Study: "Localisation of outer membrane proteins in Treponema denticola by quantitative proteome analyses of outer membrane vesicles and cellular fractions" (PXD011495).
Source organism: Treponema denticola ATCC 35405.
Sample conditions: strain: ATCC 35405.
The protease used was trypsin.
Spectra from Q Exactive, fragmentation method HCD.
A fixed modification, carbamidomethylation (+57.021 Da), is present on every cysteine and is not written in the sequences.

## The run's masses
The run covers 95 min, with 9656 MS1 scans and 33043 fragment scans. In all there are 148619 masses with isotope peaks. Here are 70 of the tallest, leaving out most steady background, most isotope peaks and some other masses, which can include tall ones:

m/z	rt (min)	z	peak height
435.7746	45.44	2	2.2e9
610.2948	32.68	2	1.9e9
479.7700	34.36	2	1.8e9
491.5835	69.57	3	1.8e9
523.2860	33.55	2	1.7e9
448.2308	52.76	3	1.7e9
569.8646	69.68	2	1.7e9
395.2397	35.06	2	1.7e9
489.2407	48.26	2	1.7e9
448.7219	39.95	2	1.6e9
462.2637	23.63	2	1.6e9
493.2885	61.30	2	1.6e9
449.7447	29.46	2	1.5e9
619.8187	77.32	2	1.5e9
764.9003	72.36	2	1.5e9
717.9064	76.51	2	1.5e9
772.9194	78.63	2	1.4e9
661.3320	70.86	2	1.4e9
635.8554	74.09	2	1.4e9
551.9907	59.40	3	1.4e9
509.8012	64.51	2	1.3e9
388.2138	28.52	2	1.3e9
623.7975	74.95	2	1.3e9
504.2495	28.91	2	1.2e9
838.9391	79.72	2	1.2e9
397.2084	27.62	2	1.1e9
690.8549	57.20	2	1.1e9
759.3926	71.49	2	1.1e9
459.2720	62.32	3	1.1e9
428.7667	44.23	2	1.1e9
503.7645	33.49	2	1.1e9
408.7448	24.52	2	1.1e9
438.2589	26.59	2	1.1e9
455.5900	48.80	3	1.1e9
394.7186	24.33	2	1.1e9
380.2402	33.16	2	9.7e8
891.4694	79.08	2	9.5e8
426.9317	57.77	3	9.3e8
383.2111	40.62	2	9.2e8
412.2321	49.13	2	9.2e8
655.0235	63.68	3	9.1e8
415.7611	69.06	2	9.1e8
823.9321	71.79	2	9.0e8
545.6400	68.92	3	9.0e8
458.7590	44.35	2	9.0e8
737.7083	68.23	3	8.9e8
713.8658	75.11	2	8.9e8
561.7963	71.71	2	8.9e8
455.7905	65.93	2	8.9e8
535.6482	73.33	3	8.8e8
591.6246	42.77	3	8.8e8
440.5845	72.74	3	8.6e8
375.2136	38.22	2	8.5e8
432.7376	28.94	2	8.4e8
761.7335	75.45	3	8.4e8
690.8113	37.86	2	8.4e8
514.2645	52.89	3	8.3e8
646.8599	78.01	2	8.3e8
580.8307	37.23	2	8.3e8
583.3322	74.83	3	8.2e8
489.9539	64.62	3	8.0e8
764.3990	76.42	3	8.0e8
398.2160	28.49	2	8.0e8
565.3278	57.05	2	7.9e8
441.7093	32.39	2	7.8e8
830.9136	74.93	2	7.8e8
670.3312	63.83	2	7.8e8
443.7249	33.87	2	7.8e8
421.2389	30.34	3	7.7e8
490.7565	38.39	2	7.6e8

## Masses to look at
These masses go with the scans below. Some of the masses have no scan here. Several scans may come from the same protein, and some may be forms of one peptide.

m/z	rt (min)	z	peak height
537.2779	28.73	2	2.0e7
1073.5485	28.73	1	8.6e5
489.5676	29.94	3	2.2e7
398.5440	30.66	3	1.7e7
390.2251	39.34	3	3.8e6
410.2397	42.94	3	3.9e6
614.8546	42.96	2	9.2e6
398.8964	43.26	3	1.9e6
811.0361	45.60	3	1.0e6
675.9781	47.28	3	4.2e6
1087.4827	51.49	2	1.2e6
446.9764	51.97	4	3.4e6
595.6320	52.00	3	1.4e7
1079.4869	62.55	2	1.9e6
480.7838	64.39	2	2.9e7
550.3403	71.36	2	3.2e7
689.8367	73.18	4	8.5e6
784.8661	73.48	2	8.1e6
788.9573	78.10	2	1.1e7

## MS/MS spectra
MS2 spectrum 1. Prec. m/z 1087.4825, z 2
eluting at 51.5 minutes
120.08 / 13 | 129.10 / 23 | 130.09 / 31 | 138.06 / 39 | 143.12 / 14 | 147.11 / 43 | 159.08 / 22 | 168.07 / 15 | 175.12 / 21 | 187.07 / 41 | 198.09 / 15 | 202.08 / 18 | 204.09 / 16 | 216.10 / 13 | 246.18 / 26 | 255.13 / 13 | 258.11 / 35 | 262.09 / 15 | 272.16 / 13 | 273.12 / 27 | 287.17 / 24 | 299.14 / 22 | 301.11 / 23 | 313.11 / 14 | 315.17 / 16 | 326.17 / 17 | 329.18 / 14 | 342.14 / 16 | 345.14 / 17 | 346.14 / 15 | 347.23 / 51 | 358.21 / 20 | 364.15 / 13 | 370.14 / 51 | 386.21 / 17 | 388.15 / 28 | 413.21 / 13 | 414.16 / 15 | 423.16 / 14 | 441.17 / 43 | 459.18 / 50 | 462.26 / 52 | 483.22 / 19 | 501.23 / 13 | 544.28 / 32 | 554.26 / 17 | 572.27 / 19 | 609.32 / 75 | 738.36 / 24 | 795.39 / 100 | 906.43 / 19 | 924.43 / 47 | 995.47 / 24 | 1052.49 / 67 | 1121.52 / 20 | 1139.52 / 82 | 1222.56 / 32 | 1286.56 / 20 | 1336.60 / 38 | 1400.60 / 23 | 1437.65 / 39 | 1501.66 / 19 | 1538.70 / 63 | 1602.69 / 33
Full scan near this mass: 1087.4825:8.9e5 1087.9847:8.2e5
First choice: ADASGGITTNM(+15.99)SGAEGEFDTVK
Reliability: firm
Close rivals: -
Source protein: Uncharacterized protein (TDE_2751, Q73J25)
Peak annotations:
120.08  F immonium
129.10  y1-H2O
130.09  y1-NH3
147.11  y1
159.08  a2
187.07  b2
198.09  internal-TN-H2O
202.08  internal-SGG
216.10  internal-TN
246.18  y2
258.11  b3
262.09  internal-NM(+15.99)
272.16  internal-GIT
273.12  internal-ASGG
315.17  internal-SGGI
329.18  internal-GGIT
345.14  b4
346.14  internal-FDT-H2O
347.23  y3
364.15  internal-FDT
441.17  b6-H2O
459.18  b6
462.26  y4
544.28  a7
554.26  b7-H2O
572.27  b7
609.32  y5
738.36  y6
795.39  y7
906.43  y8-H2O
924.43  y8
995.47  y9
1052.49  y10
1121.52  y11-H2O
1139.52  y11
1222.56  y12-CH4SO
1286.56  y12
1336.60  y13-CH4SO
1400.60  y13
1437.65  y14-CH4SO
1501.66  y14
1538.70  y15-CH4SO
1602.69  y15

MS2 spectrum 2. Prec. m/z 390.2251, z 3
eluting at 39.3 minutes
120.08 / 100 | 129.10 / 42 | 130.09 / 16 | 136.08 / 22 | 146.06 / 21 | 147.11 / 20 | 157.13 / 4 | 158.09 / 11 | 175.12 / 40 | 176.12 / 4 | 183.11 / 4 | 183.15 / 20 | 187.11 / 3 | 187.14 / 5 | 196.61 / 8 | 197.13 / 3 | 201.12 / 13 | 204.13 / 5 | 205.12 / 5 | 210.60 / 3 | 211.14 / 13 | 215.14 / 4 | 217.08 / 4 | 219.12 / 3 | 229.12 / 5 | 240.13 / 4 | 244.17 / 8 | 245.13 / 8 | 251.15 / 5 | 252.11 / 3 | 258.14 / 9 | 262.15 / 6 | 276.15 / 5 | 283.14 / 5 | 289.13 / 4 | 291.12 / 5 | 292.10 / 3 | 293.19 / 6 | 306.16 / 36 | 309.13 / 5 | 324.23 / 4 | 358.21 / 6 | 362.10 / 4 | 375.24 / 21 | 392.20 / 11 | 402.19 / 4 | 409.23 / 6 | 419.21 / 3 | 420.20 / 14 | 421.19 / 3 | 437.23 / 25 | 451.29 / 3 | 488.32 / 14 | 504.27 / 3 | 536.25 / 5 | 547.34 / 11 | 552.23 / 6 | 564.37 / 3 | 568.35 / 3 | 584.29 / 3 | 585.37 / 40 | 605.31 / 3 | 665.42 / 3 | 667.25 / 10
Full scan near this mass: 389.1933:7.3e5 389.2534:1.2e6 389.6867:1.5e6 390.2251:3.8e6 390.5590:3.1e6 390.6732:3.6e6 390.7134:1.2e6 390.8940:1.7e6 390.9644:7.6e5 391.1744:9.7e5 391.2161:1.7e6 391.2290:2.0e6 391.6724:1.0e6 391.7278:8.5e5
First choice: KGNHFPILSR
Reliability: firm
Close rivals: -
Source protein: Uncharacterized protein (TDE_2751, Q73J25)
Peak annotations:
120.08  F immonium
158.09  y1-NH3
175.12  y1
183.11  internal-LS-H2O
183.15  internal-PI-CO
201.12  internal-LS
210.60  b4-NH3++
211.14  internal-PI
219.12  b4++
245.13  y2-NH3
252.11  internal-NH
262.15  y2
283.14  b3-NH3
293.19  y5++
309.13  internal-GNH
324.23  internal-PIL
358.21  y3-NH3
375.24  y3
409.23  a4
419.21  b4-H2O
420.20  b4-NH3
437.23  b4
488.32  y4
584.29  b5
585.37  y5

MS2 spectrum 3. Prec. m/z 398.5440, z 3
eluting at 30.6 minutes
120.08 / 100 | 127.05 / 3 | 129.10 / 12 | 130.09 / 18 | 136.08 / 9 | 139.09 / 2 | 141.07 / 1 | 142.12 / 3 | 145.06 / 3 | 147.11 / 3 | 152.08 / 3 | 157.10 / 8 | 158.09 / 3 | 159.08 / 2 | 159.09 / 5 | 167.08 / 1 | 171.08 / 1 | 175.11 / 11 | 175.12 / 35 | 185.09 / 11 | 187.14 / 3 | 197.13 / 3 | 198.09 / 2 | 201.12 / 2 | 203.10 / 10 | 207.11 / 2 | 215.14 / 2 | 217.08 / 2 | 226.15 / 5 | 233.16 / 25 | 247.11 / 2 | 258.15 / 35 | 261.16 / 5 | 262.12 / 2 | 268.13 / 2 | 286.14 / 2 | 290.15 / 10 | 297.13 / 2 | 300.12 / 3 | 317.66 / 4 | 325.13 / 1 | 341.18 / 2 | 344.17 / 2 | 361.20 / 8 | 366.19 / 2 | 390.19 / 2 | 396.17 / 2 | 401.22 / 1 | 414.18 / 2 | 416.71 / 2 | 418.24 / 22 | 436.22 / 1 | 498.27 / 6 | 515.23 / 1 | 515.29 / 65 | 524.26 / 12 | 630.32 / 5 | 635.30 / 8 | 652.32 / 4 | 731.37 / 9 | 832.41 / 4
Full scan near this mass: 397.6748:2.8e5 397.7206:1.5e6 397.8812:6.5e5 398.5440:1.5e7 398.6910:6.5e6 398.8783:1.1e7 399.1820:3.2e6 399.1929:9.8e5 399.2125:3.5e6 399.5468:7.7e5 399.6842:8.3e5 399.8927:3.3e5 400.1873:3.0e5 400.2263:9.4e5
First choice: FLTTTDPKDR
Reliability: firm
Close rivals: -
Source protein: Uncharacterized protein (TDE_2751, Q73J25)
Peak annotations:
120.08  F immonium
158.09  y1-NH3
175.11  internal-TT-CO
175.12  y1
185.09  internal-TT-H2O
187.14  internal-LT-CO
197.13  internal-LT-H2O
203.10  internal-TT
215.14  internal-LT
217.08  internal-TD
226.15  internal-PK
233.16  a2
258.15  y4++
261.16  b2
290.15  y2
341.18  internal-DPK
366.19  y6++
401.22  y3-NH3
416.71  y7++
418.24  y3
498.27  y4-NH3
515.29  y4
630.32  y5
731.37  y6
832.41  y7

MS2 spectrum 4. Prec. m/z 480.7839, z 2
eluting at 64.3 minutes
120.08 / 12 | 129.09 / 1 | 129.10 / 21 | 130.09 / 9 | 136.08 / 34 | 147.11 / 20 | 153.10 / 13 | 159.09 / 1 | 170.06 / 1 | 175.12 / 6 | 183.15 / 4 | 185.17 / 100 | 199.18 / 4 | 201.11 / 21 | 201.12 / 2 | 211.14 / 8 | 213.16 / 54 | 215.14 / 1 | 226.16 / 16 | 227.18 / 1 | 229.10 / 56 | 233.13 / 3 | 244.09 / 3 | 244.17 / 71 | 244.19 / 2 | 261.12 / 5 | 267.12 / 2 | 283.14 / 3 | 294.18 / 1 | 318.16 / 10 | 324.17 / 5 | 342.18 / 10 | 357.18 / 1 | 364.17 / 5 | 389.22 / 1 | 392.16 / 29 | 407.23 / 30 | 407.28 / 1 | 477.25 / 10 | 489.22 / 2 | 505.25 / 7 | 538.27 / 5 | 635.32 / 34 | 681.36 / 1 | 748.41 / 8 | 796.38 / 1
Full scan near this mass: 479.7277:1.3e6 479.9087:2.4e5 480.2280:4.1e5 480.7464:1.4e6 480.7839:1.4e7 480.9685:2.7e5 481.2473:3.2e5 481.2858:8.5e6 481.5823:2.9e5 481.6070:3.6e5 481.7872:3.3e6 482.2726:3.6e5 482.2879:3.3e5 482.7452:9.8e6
First choice: IVIPMYPK
Reliability: firm
Close rivals: -
Source protein: Uncharacterized protein (TDE_2751, Q73J25)
Peak annotations:
129.10  y1-H2O
130.09  y1-NH3
136.08  Y immonium
147.11  y1
183.15  internal-IP-CO
185.17  a2
201.11  internal-PM-CO
211.14  internal-IP
213.16  b2
226.16  y2-H2O
229.10  internal-PM
244.17  y2
261.12  y4-NH3++
318.16  y5++
342.18  internal-IPM
389.22  y3-H2O
392.16  internal-PMY
407.23  y3
489.22  internal-PMYP
505.25  internal-IPMY
538.27  y4
635.32  y5
748.41  y6

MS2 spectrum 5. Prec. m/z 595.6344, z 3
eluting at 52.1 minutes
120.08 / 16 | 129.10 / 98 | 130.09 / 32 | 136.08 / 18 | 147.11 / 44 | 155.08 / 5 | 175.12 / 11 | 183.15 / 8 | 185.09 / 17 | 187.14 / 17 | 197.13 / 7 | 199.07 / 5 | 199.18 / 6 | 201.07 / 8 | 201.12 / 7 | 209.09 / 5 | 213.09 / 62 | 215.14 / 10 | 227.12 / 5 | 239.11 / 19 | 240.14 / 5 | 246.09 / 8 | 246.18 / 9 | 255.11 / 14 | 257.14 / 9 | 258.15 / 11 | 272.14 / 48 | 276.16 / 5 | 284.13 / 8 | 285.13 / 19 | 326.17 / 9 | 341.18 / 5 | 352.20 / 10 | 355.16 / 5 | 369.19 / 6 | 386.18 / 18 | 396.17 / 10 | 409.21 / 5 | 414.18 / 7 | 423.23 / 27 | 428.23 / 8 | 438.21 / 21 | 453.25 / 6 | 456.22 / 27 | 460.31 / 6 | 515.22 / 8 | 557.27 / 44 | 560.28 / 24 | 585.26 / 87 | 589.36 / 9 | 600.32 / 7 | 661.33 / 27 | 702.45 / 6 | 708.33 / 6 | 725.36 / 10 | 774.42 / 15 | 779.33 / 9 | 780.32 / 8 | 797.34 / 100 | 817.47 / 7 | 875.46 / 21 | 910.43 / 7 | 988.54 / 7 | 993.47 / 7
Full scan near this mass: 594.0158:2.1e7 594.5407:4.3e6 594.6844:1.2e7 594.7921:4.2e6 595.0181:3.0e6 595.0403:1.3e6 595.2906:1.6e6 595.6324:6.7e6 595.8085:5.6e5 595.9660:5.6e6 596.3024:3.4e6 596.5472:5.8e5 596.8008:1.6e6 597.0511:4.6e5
First choice: RDPSEPDLTLTHFEK
Reliability: firm
Close rivals: -
Source protein: Uncharacterized protein (TDE_2751, Q73J25)
Peak annotations:
120.08  F immonium
129.10  y1-H2O
130.09  y1-NH3
147.11  y1
185.09  internal-PS
187.14  internal-LT-CO
197.13  internal-LT-H2O
213.09  internal-DP
215.14  internal-LT
239.11  internal-TH
255.11  b2-NH3
257.14  internal-HF-CO
258.15  y2-H2O
272.14  b2
276.16  y2
285.13  internal-HF
326.17  internal-PDL
352.20  internal-LTH
369.19  b3
386.18  internal-THF
396.17  internal-HFE-H2O
414.18  internal-HFE
423.23  y3
428.23  a4
438.21  b4-H2O
453.25  internal-TLTH
456.22  b4
515.22  internal-THFE
557.27  a5
560.28  y4
585.26  b5
661.33  y5
774.42  y6
779.33  b7-H2O
780.32  b7-NH3
797.34  b7
875.46  y7
910.43  b8
988.54  y8
993.47  b9-H2O

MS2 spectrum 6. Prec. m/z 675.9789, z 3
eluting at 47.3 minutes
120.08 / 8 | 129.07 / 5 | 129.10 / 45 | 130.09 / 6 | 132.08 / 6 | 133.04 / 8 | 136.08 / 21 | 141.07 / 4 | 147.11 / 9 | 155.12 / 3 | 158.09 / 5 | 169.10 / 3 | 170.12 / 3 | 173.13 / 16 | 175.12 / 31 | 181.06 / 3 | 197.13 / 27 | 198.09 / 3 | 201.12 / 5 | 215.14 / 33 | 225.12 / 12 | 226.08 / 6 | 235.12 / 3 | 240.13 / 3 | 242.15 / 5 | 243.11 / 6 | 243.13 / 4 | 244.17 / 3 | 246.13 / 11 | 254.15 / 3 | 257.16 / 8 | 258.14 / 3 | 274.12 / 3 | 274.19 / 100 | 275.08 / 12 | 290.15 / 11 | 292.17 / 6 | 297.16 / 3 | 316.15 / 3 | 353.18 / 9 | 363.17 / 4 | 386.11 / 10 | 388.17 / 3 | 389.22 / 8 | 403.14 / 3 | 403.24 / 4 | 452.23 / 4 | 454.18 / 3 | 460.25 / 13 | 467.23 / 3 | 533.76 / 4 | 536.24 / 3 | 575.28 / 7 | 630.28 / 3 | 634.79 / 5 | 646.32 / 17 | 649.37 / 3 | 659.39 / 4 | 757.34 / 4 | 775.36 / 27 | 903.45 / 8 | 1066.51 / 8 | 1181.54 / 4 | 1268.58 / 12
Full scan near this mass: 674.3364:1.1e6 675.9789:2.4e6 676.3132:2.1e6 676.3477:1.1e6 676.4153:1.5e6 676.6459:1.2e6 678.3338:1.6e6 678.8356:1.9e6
First choice: ELQNCISDYKEADADVR
Reliability: firm
Close rivals: -
Source protein: Uncharacterized protein (TDE_2751, Q73J25)
Peak annotations:
133.04  C(cam) immonium
136.08  Y immonium
158.09  y1-NH3
173.13  internal-IS-CO
175.12  y1
201.12  internal-IS
215.14  a2
225.12  b2-H2O
240.13  internal-KE-H2O
242.15  internal-LQ
243.11  internal-QN
243.13  b2
246.13  internal-CI-CO
257.16  y2-NH3
258.14  internal-KE
274.12  internal-CI
274.19  y2
275.08  internal-NC
292.17  internal-YK
316.15  internal-ISD
353.18  b3-H2O
388.17  internal-NCI
389.22  y3
403.14  internal-QNC
452.23  y8++
460.25  y4
467.23  b4-H2O
533.76  y9++
536.24  internal-DYKE
575.28  y5
634.79  y11++
646.32  y6
757.34  y7-H2O
775.36  y7
903.45  y8
1066.51  y9
1181.54  y10
1268.58  y11

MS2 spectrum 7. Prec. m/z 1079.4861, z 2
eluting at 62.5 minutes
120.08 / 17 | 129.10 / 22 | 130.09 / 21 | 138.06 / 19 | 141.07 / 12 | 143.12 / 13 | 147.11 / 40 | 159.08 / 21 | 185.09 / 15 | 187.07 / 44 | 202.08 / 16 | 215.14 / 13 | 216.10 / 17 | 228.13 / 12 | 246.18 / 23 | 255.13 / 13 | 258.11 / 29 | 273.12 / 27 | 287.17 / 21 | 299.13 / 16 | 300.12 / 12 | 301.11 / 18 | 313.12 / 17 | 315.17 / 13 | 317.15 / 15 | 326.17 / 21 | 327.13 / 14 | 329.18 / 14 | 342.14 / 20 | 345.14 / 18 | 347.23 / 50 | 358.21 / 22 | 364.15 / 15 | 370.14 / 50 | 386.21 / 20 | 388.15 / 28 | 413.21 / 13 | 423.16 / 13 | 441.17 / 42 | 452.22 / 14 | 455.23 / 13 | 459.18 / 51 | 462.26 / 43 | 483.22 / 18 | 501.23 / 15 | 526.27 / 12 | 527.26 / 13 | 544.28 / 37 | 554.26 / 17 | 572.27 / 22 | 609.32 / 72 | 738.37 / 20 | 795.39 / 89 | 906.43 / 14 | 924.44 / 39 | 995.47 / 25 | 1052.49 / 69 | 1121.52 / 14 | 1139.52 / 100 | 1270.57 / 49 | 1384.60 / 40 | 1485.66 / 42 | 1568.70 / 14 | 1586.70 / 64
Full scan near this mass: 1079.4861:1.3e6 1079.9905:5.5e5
Against scan 1, the neutral mass is about 15.99 Da lighter. The peaks in common include that scan's y4, y5, y6, y7, y8, y9, y10 and y11. Moved by the same mass: that scan's y12 to 1270.57, y13 to 1384.60, y14 to 1485.66, y15 to 1586.70.
First choice: ADASGGITTNMSGAEGEFDTVK
Reliability: firm
Close rivals: -
Source protein: Uncharacterized protein (TDE_2751, Q73J25)
Peak annotations:
120.08  F immonium
129.10  y1-H2O
130.09  y1-NH3
147.11  y1
159.08  a2
187.07  b2
202.08  internal-SGG
215.14  internal-IT
216.10  internal-TN
228.13  internal-GGI
246.18  y2
258.11  b3
273.12  internal-ASGG
315.17  internal-SGGI
317.15  a4
327.13  b4-H2O
329.18  internal-GGIT
345.14  b4
347.23  y3
364.15  internal-FDT
441.17  b6-H2O
459.18  b6
462.26  y4
544.28  a7
554.26  b7-H2O
572.27  b7
609.32  y5
738.37  y6
795.39  y7
906.43  y8-H2O
924.44  y8
995.47  y9
1052.49  y10
1121.52  y11-H2O
1139.52  y11
1270.57  y12
1384.60  y13
1485.66  y14
1568.70  y15-H2O
1586.70  y15

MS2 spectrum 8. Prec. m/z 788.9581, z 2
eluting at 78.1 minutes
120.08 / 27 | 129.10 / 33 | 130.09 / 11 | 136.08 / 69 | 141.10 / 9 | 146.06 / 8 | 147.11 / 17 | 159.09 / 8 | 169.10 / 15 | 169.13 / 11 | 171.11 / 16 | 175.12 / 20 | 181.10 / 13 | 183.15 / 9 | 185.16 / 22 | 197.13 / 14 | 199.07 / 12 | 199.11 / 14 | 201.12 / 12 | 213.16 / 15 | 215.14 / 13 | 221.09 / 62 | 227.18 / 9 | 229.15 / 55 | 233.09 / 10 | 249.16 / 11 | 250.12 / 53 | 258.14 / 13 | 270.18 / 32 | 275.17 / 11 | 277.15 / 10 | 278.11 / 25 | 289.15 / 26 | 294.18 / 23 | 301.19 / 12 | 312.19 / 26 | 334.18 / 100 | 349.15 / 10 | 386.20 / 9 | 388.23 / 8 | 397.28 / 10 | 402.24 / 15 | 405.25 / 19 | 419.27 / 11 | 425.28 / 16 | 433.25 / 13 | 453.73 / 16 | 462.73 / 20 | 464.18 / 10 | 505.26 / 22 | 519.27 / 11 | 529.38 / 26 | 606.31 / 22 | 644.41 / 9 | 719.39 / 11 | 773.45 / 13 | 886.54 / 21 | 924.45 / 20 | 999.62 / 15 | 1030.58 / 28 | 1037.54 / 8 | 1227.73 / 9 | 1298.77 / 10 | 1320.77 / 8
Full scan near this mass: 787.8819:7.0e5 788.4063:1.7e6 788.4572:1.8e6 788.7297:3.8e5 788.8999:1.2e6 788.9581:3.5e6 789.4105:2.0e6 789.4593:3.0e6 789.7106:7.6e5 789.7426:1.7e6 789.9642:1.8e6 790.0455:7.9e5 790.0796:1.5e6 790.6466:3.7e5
First choice: YGLVLPTLLTTEQK picked at isotope +1
Reliability: firm
Close rivals: -
Source protein: Uncharacterized protein (TDE_2751, Q73J25)
Peak annotations:
129.10  y1-H2O
130.09  y1-NH3
136.08  Y immonium
147.11  y1
221.09  b2
258.14  y2-NH3
270.18  internal-GLV
275.17  y2
294.18  internal-LPT-H2O
312.19  internal-LPT
334.18  b3
386.20  y3-H2O
405.25  a4
425.28  internal-LPTL
433.25  b4
505.26  y4
606.31  y5
719.39  y6
1030.58  y9

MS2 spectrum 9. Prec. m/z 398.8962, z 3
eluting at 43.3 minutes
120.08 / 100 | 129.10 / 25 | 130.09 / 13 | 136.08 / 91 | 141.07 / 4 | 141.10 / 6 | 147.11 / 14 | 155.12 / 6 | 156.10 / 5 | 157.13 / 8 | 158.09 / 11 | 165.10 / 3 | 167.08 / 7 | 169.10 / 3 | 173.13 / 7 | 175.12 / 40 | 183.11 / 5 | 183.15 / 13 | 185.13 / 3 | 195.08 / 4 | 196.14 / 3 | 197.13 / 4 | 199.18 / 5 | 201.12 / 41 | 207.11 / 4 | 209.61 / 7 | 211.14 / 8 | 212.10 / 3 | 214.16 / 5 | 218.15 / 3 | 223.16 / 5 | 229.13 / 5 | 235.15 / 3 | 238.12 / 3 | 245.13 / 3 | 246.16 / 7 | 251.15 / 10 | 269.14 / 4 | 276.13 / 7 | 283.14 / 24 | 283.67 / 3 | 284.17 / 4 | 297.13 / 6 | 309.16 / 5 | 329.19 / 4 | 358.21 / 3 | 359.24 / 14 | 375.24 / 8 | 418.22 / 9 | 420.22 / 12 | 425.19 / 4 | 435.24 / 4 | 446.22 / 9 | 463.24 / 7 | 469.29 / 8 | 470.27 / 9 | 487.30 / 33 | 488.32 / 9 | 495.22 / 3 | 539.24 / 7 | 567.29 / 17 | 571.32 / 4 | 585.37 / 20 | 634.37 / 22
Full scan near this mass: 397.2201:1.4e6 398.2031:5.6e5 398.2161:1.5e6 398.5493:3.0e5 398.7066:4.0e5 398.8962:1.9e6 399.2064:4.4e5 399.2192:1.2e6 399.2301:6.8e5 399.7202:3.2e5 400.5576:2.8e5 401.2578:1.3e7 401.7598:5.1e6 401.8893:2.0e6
First choice: (+26.02)-KGNHFPILSR
Reliability: tentative
Close rivals: -
Source protein: Uncharacterized protein (TDE_2751, Q73J25), if the peptide is right
Peak annotations:
120.08  F immonium
155.12  b1
158.09  y1-NH3
175.12  y1
245.13  y2-NH3
309.16  b3-NH3
358.21  y3-NH3
375.24  y3
435.24  a4
446.22  b4-NH3
463.24  b4
488.32  y4
585.37  y5

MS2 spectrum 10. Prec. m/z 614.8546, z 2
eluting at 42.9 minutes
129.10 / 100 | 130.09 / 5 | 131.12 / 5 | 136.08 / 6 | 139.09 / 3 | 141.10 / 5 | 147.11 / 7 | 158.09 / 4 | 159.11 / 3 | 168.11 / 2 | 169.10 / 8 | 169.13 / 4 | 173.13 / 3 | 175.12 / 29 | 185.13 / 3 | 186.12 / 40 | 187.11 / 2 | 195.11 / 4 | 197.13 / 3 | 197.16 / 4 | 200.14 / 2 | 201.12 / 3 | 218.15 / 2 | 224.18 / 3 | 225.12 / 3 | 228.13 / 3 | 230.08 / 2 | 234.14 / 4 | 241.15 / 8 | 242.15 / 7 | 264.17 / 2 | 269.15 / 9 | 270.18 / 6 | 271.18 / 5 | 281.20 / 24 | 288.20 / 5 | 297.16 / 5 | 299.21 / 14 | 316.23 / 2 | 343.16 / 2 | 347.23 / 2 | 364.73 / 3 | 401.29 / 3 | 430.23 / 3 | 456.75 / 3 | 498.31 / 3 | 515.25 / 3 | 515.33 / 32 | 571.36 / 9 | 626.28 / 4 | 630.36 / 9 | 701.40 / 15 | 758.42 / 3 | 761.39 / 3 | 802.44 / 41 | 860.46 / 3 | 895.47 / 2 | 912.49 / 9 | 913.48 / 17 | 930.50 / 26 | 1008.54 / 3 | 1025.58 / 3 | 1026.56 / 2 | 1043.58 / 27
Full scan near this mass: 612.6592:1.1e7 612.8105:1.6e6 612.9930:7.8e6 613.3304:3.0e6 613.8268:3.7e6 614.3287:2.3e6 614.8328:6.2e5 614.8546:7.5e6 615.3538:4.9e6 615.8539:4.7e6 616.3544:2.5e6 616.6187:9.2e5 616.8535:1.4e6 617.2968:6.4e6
First choice: GKLQTADNLLR
Reliability: firm
Close rivals: -
Source protein: Uncharacterized protein (TDE_2751, Q73J25)
Peak annotations:
158.09  y1-NH3
168.11  b2-H2O
169.10  b2-NH3
175.12  y1
186.12  b2
200.14  internal-NL-CO
228.13  internal-NL
230.08  internal-DN
242.15  internal-LQ
271.18  y2-NH3
281.20  b3-H2O
288.20  y2
299.21  b3
343.16  internal-DNL
401.29  y3
456.75  y8-H2O++
498.31  y4-NH3
515.33  y4
630.36  y5
701.40  y6
802.44  y7
912.49  y8-H2O
913.48  y8-NH3
930.50  y8
1025.58  y9-H2O
1026.56  y9-NH3
1043.58  y9

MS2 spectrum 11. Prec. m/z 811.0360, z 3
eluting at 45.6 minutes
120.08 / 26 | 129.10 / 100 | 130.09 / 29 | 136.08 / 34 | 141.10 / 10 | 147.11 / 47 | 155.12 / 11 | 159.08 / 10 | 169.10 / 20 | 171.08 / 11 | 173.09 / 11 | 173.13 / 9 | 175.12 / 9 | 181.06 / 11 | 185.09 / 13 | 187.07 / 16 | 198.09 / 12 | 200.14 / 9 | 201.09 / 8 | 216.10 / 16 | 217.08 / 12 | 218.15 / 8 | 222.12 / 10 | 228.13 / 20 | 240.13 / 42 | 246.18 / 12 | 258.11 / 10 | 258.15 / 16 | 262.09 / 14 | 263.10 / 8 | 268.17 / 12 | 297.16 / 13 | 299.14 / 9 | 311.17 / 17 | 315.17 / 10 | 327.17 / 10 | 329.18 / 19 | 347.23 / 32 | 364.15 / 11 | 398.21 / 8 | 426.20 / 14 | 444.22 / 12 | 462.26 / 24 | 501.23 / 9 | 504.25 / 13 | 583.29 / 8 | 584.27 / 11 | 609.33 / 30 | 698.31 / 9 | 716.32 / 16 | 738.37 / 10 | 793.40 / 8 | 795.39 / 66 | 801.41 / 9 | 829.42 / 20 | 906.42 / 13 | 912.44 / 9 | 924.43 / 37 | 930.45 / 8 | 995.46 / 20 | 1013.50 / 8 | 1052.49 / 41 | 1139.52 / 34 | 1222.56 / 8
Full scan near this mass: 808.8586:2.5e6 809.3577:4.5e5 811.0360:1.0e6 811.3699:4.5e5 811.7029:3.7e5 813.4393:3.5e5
Compared with scan 1, this peptide measures about 257.14 Da heavier. Recurring here: that scan's y4, y5, y6, y7, y8, y9, y10 and y11. Shifted by that mass: that scan's b6 to 716.32 (b8 here).
First choice: EKADASGGITTNM(+15.99)SGAEGEFDTVK
Reliability: firm
Close rivals: -
Source protein: Uncharacterized protein (TDE_2751, Q73J25)
Peak annotations:
120.08  F immonium
129.10  y1-H2O
130.09  y1-NH3
147.11  y1
159.08  internal-AS
173.09  internal-AE-CO
187.07  internal-AD
198.09  internal-TN-H2O
200.14  internal-KA
201.09  internal-AE
216.10  internal-TN
217.08  internal-DT
228.13  internal-GGI
240.13  b2-H2O
246.18  y2
258.11  internal-ADA
258.15  b2
262.09  internal-NM(+15.99)
263.10  internal-FD
311.17  b3-H2O
315.17  internal-KAD
329.18  b3
347.23  y3
364.15  internal-FDT
426.20  b4-H2O
462.26  y4
584.27  b6-H2O
609.33  y5
698.31  b8-H2O
716.32  b8
738.37  y6
795.39  y7
906.42  y8-H2O
912.44  b10-H2O
924.43  y8
930.45  b10
995.46  y9
1013.50  b11-H2O
1052.49  y10
1139.52  y11
1222.56  y12-CH4SO

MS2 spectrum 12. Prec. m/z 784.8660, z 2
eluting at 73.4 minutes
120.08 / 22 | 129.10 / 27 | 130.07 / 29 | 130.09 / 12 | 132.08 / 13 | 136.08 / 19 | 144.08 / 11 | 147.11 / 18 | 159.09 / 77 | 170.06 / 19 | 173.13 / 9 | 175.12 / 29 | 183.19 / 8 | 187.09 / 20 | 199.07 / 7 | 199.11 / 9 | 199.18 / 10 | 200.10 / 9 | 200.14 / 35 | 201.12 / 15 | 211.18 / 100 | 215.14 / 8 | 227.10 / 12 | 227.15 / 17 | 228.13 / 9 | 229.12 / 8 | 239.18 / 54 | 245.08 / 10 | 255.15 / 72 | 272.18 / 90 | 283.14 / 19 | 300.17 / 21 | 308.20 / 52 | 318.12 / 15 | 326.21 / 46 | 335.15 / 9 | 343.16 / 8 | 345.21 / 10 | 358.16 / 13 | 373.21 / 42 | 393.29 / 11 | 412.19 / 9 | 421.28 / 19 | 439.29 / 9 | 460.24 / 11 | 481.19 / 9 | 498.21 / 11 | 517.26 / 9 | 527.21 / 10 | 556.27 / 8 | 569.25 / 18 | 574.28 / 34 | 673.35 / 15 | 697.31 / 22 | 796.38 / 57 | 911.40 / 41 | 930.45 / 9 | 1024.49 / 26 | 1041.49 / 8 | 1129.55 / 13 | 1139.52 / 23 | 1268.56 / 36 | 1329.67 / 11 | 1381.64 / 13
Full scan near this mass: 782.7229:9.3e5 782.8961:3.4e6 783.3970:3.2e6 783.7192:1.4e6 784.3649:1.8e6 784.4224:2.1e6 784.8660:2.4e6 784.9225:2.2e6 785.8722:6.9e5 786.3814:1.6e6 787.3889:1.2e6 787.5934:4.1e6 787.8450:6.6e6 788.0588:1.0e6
First choice: WLEDIDVQAYCR picked at isotope +1
Reliability: firm
Close rivals: -
Source protein: Uncharacterized protein (TDE_2751, Q73J25)
Peak annotations:
136.08  Y immonium
159.09  W immonium
175.12  y1
272.18  a2
300.17  b2
318.12  y2-NH3
335.15  y2
343.16  internal-DVQ
358.16  internal-LED
481.19  y3-NH3
498.21  y3
569.25  y4
697.31  y5
796.38  y6
911.40  y7
1024.49  y8
1139.52  y9
1268.56  y10
1381.64  y11

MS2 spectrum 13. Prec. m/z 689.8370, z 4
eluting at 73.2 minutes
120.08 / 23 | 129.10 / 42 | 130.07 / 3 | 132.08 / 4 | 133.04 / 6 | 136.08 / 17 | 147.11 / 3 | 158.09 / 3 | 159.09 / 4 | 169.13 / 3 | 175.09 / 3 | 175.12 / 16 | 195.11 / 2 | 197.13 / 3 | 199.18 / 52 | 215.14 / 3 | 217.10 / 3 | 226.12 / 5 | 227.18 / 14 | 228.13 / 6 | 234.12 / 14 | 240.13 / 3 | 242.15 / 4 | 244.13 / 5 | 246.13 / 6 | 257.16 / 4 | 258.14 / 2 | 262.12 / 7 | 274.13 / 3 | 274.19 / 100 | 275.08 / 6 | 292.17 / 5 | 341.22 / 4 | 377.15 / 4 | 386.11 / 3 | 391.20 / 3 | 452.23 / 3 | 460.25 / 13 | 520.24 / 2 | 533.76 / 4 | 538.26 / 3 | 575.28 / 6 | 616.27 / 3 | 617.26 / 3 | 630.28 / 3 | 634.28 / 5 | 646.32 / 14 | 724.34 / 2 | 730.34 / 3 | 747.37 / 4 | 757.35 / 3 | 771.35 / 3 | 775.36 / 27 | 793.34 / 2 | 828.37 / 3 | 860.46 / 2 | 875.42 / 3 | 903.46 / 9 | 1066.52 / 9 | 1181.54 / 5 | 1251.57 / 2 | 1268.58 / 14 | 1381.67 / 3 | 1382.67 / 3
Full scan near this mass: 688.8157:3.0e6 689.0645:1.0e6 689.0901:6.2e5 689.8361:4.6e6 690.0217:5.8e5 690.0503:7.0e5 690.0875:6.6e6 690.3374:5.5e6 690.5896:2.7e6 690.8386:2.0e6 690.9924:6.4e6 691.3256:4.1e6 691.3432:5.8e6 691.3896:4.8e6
Against scan 6, the neutral mass is about 730.40 Da heavier. Shared peaks include scan 6's y6, y7, y8, y8++, y9, y9++, y10 and y11.
First choice: LLNFDKELQNCISDYKEADADVR
Reliability: firm
Close rivals: -
Source protein: Uncharacterized protein (TDE_2751, Q73J25)
Peak annotations:
120.08  F immonium
133.04  C(cam) immonium
136.08  Y immonium
158.09  y1-NH3
175.12  y1
195.11  y3++
199.18  a2
227.18  b2
228.13  internal-LN
234.12  internal-NF-CO
240.13  internal-KE-H2O
242.15  internal-LQ
244.13  internal-DK
257.16  y2-NH3
258.14  internal-KE
262.12  internal-NF
274.19  y2
275.08  internal-NC
292.17  internal-YK
341.22  b3
377.15  internal-NFD
391.20  internal-FDK
452.23  y8++
460.25  y4
520.24  internal-FDKE
533.76  y9++
575.28  y5
646.32  y6
757.35  y7-H2O
771.35  y13++
775.36  y7
828.37  y14++
860.46  b7
903.46  y8
1066.52  y9
1181.54  y10
1268.58  y11
1381.67  y12
1382.67  y12 13C

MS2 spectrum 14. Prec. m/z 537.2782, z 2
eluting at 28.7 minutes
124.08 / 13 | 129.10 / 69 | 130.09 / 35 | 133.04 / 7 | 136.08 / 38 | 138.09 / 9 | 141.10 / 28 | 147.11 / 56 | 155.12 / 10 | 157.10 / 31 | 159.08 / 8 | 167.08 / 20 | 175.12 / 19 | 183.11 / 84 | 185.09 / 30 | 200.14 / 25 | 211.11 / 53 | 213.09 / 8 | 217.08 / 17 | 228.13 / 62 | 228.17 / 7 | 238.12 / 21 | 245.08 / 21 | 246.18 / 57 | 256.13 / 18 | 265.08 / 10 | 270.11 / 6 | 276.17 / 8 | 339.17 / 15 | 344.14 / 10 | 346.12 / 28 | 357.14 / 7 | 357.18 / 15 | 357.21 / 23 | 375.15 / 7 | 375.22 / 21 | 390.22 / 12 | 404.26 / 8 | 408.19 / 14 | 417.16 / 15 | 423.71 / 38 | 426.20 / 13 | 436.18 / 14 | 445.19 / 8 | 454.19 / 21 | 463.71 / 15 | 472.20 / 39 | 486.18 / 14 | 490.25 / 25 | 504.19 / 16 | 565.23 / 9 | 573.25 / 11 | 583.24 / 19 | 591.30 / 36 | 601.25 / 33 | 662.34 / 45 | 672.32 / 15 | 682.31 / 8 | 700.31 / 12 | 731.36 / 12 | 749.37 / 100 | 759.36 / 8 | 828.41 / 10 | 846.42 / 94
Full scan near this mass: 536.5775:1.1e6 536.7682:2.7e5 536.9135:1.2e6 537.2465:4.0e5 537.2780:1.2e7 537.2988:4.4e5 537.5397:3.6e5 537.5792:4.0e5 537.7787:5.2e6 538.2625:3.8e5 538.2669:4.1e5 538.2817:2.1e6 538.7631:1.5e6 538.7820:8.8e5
First choice: INPSATDEVK
Reliability: firm
Close rivals: -
Source protein: Uncharacterized protein (TDE_2751, Q73J25)
Peak annotations:
129.10  y1-H2O
130.09  y1-NH3
147.11  y1
157.10  internal-PS-CO
159.08  internal-SA
167.08  internal-PS-H2O
185.09  internal-PS
200.14  a2
211.11  b2-NH3
217.08  internal-TD
228.13  b2
238.12  internal-PSA-H2O
245.08  internal-DE
246.18  y2
256.13  internal-PSA
344.14  internal-DEV
346.12  internal-TDE
357.18  internal-PSAT
357.21  y3-H2O
375.15  internal-SATD
375.22  y3
423.71  y8++
445.19  internal-TDEV
472.20  internal-PSATD
490.25  y4
591.30  y5
601.25  internal-PSATDE
662.34  y6
682.31  b7-NH3
731.36  y7-H2O
749.37  y7
828.41  y8-H2O
846.42  y8

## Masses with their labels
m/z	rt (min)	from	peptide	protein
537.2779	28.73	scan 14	INPSATDEVK	Uncharacterized protein (Q73J25)
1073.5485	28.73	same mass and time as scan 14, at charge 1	INPSATDEVK	Uncharacterized protein (Q73J25)
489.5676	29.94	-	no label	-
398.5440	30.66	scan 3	FLTTTDPKDR	Uncharacterized protein (Q73J25)
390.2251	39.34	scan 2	KGNHFPILSR	Uncharacterized protein (Q73J25)
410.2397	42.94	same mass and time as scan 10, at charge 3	GKLQTADNLLR	Uncharacterized protein (Q73J25)
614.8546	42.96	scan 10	GKLQTADNLLR	Uncharacterized protein (Q73J25)
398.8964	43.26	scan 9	(+26.02)-KGNHFPILSR (only a guess)	Uncharacterized protein (Q73J25), if the peptide is right
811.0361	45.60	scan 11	EKADASGGITTNM(+15.99)SGAEGEFDTVK	Uncharacterized protein (Q73J25)
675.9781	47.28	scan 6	ELQNCISDYKEADADVR	Uncharacterized protein (Q73J25)
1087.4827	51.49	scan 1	ADASGGITTNM(+15.99)SGAEGEFDTVK	Uncharacterized protein (Q73J25)
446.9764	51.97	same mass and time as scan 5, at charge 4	RDPSEPDLTLTHFEK	Uncharacterized protein (Q73J25)
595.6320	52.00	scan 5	RDPSEPDLTLTHFEK	Uncharacterized protein (Q73J25)
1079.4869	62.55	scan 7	ADASGGITTNMSGAEGEFDTVK	Uncharacterized protein (Q73J25)
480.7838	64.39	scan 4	IVIPMYPK	Uncharacterized protein (Q73J25)
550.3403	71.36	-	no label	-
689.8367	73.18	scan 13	LLNFDKELQNCISDYKEADADVR	Uncharacterized protein (Q73J25)
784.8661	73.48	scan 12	WLEDIDVQAYCR picked at isotope +1	Uncharacterized protein (Q73J25)
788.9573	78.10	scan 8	YGLVLPTLLTTEQK picked at isotope +1	Uncharacterized protein (Q73J25)

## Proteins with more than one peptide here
- Scans 1, 2, 3, 4, 5, 6, 7, 8, 10, 11, 12, 13 and 14: 12 peptides of Uncharacterized protein (TDE_2751, Q73J25). These scans cover residues 14-28, 68-77, 114-127, 158-167, 186-196, 250-272, 276-299, 309-318, 340-351 and 392-399 of its 514 residues. Scan 9 may belong here too.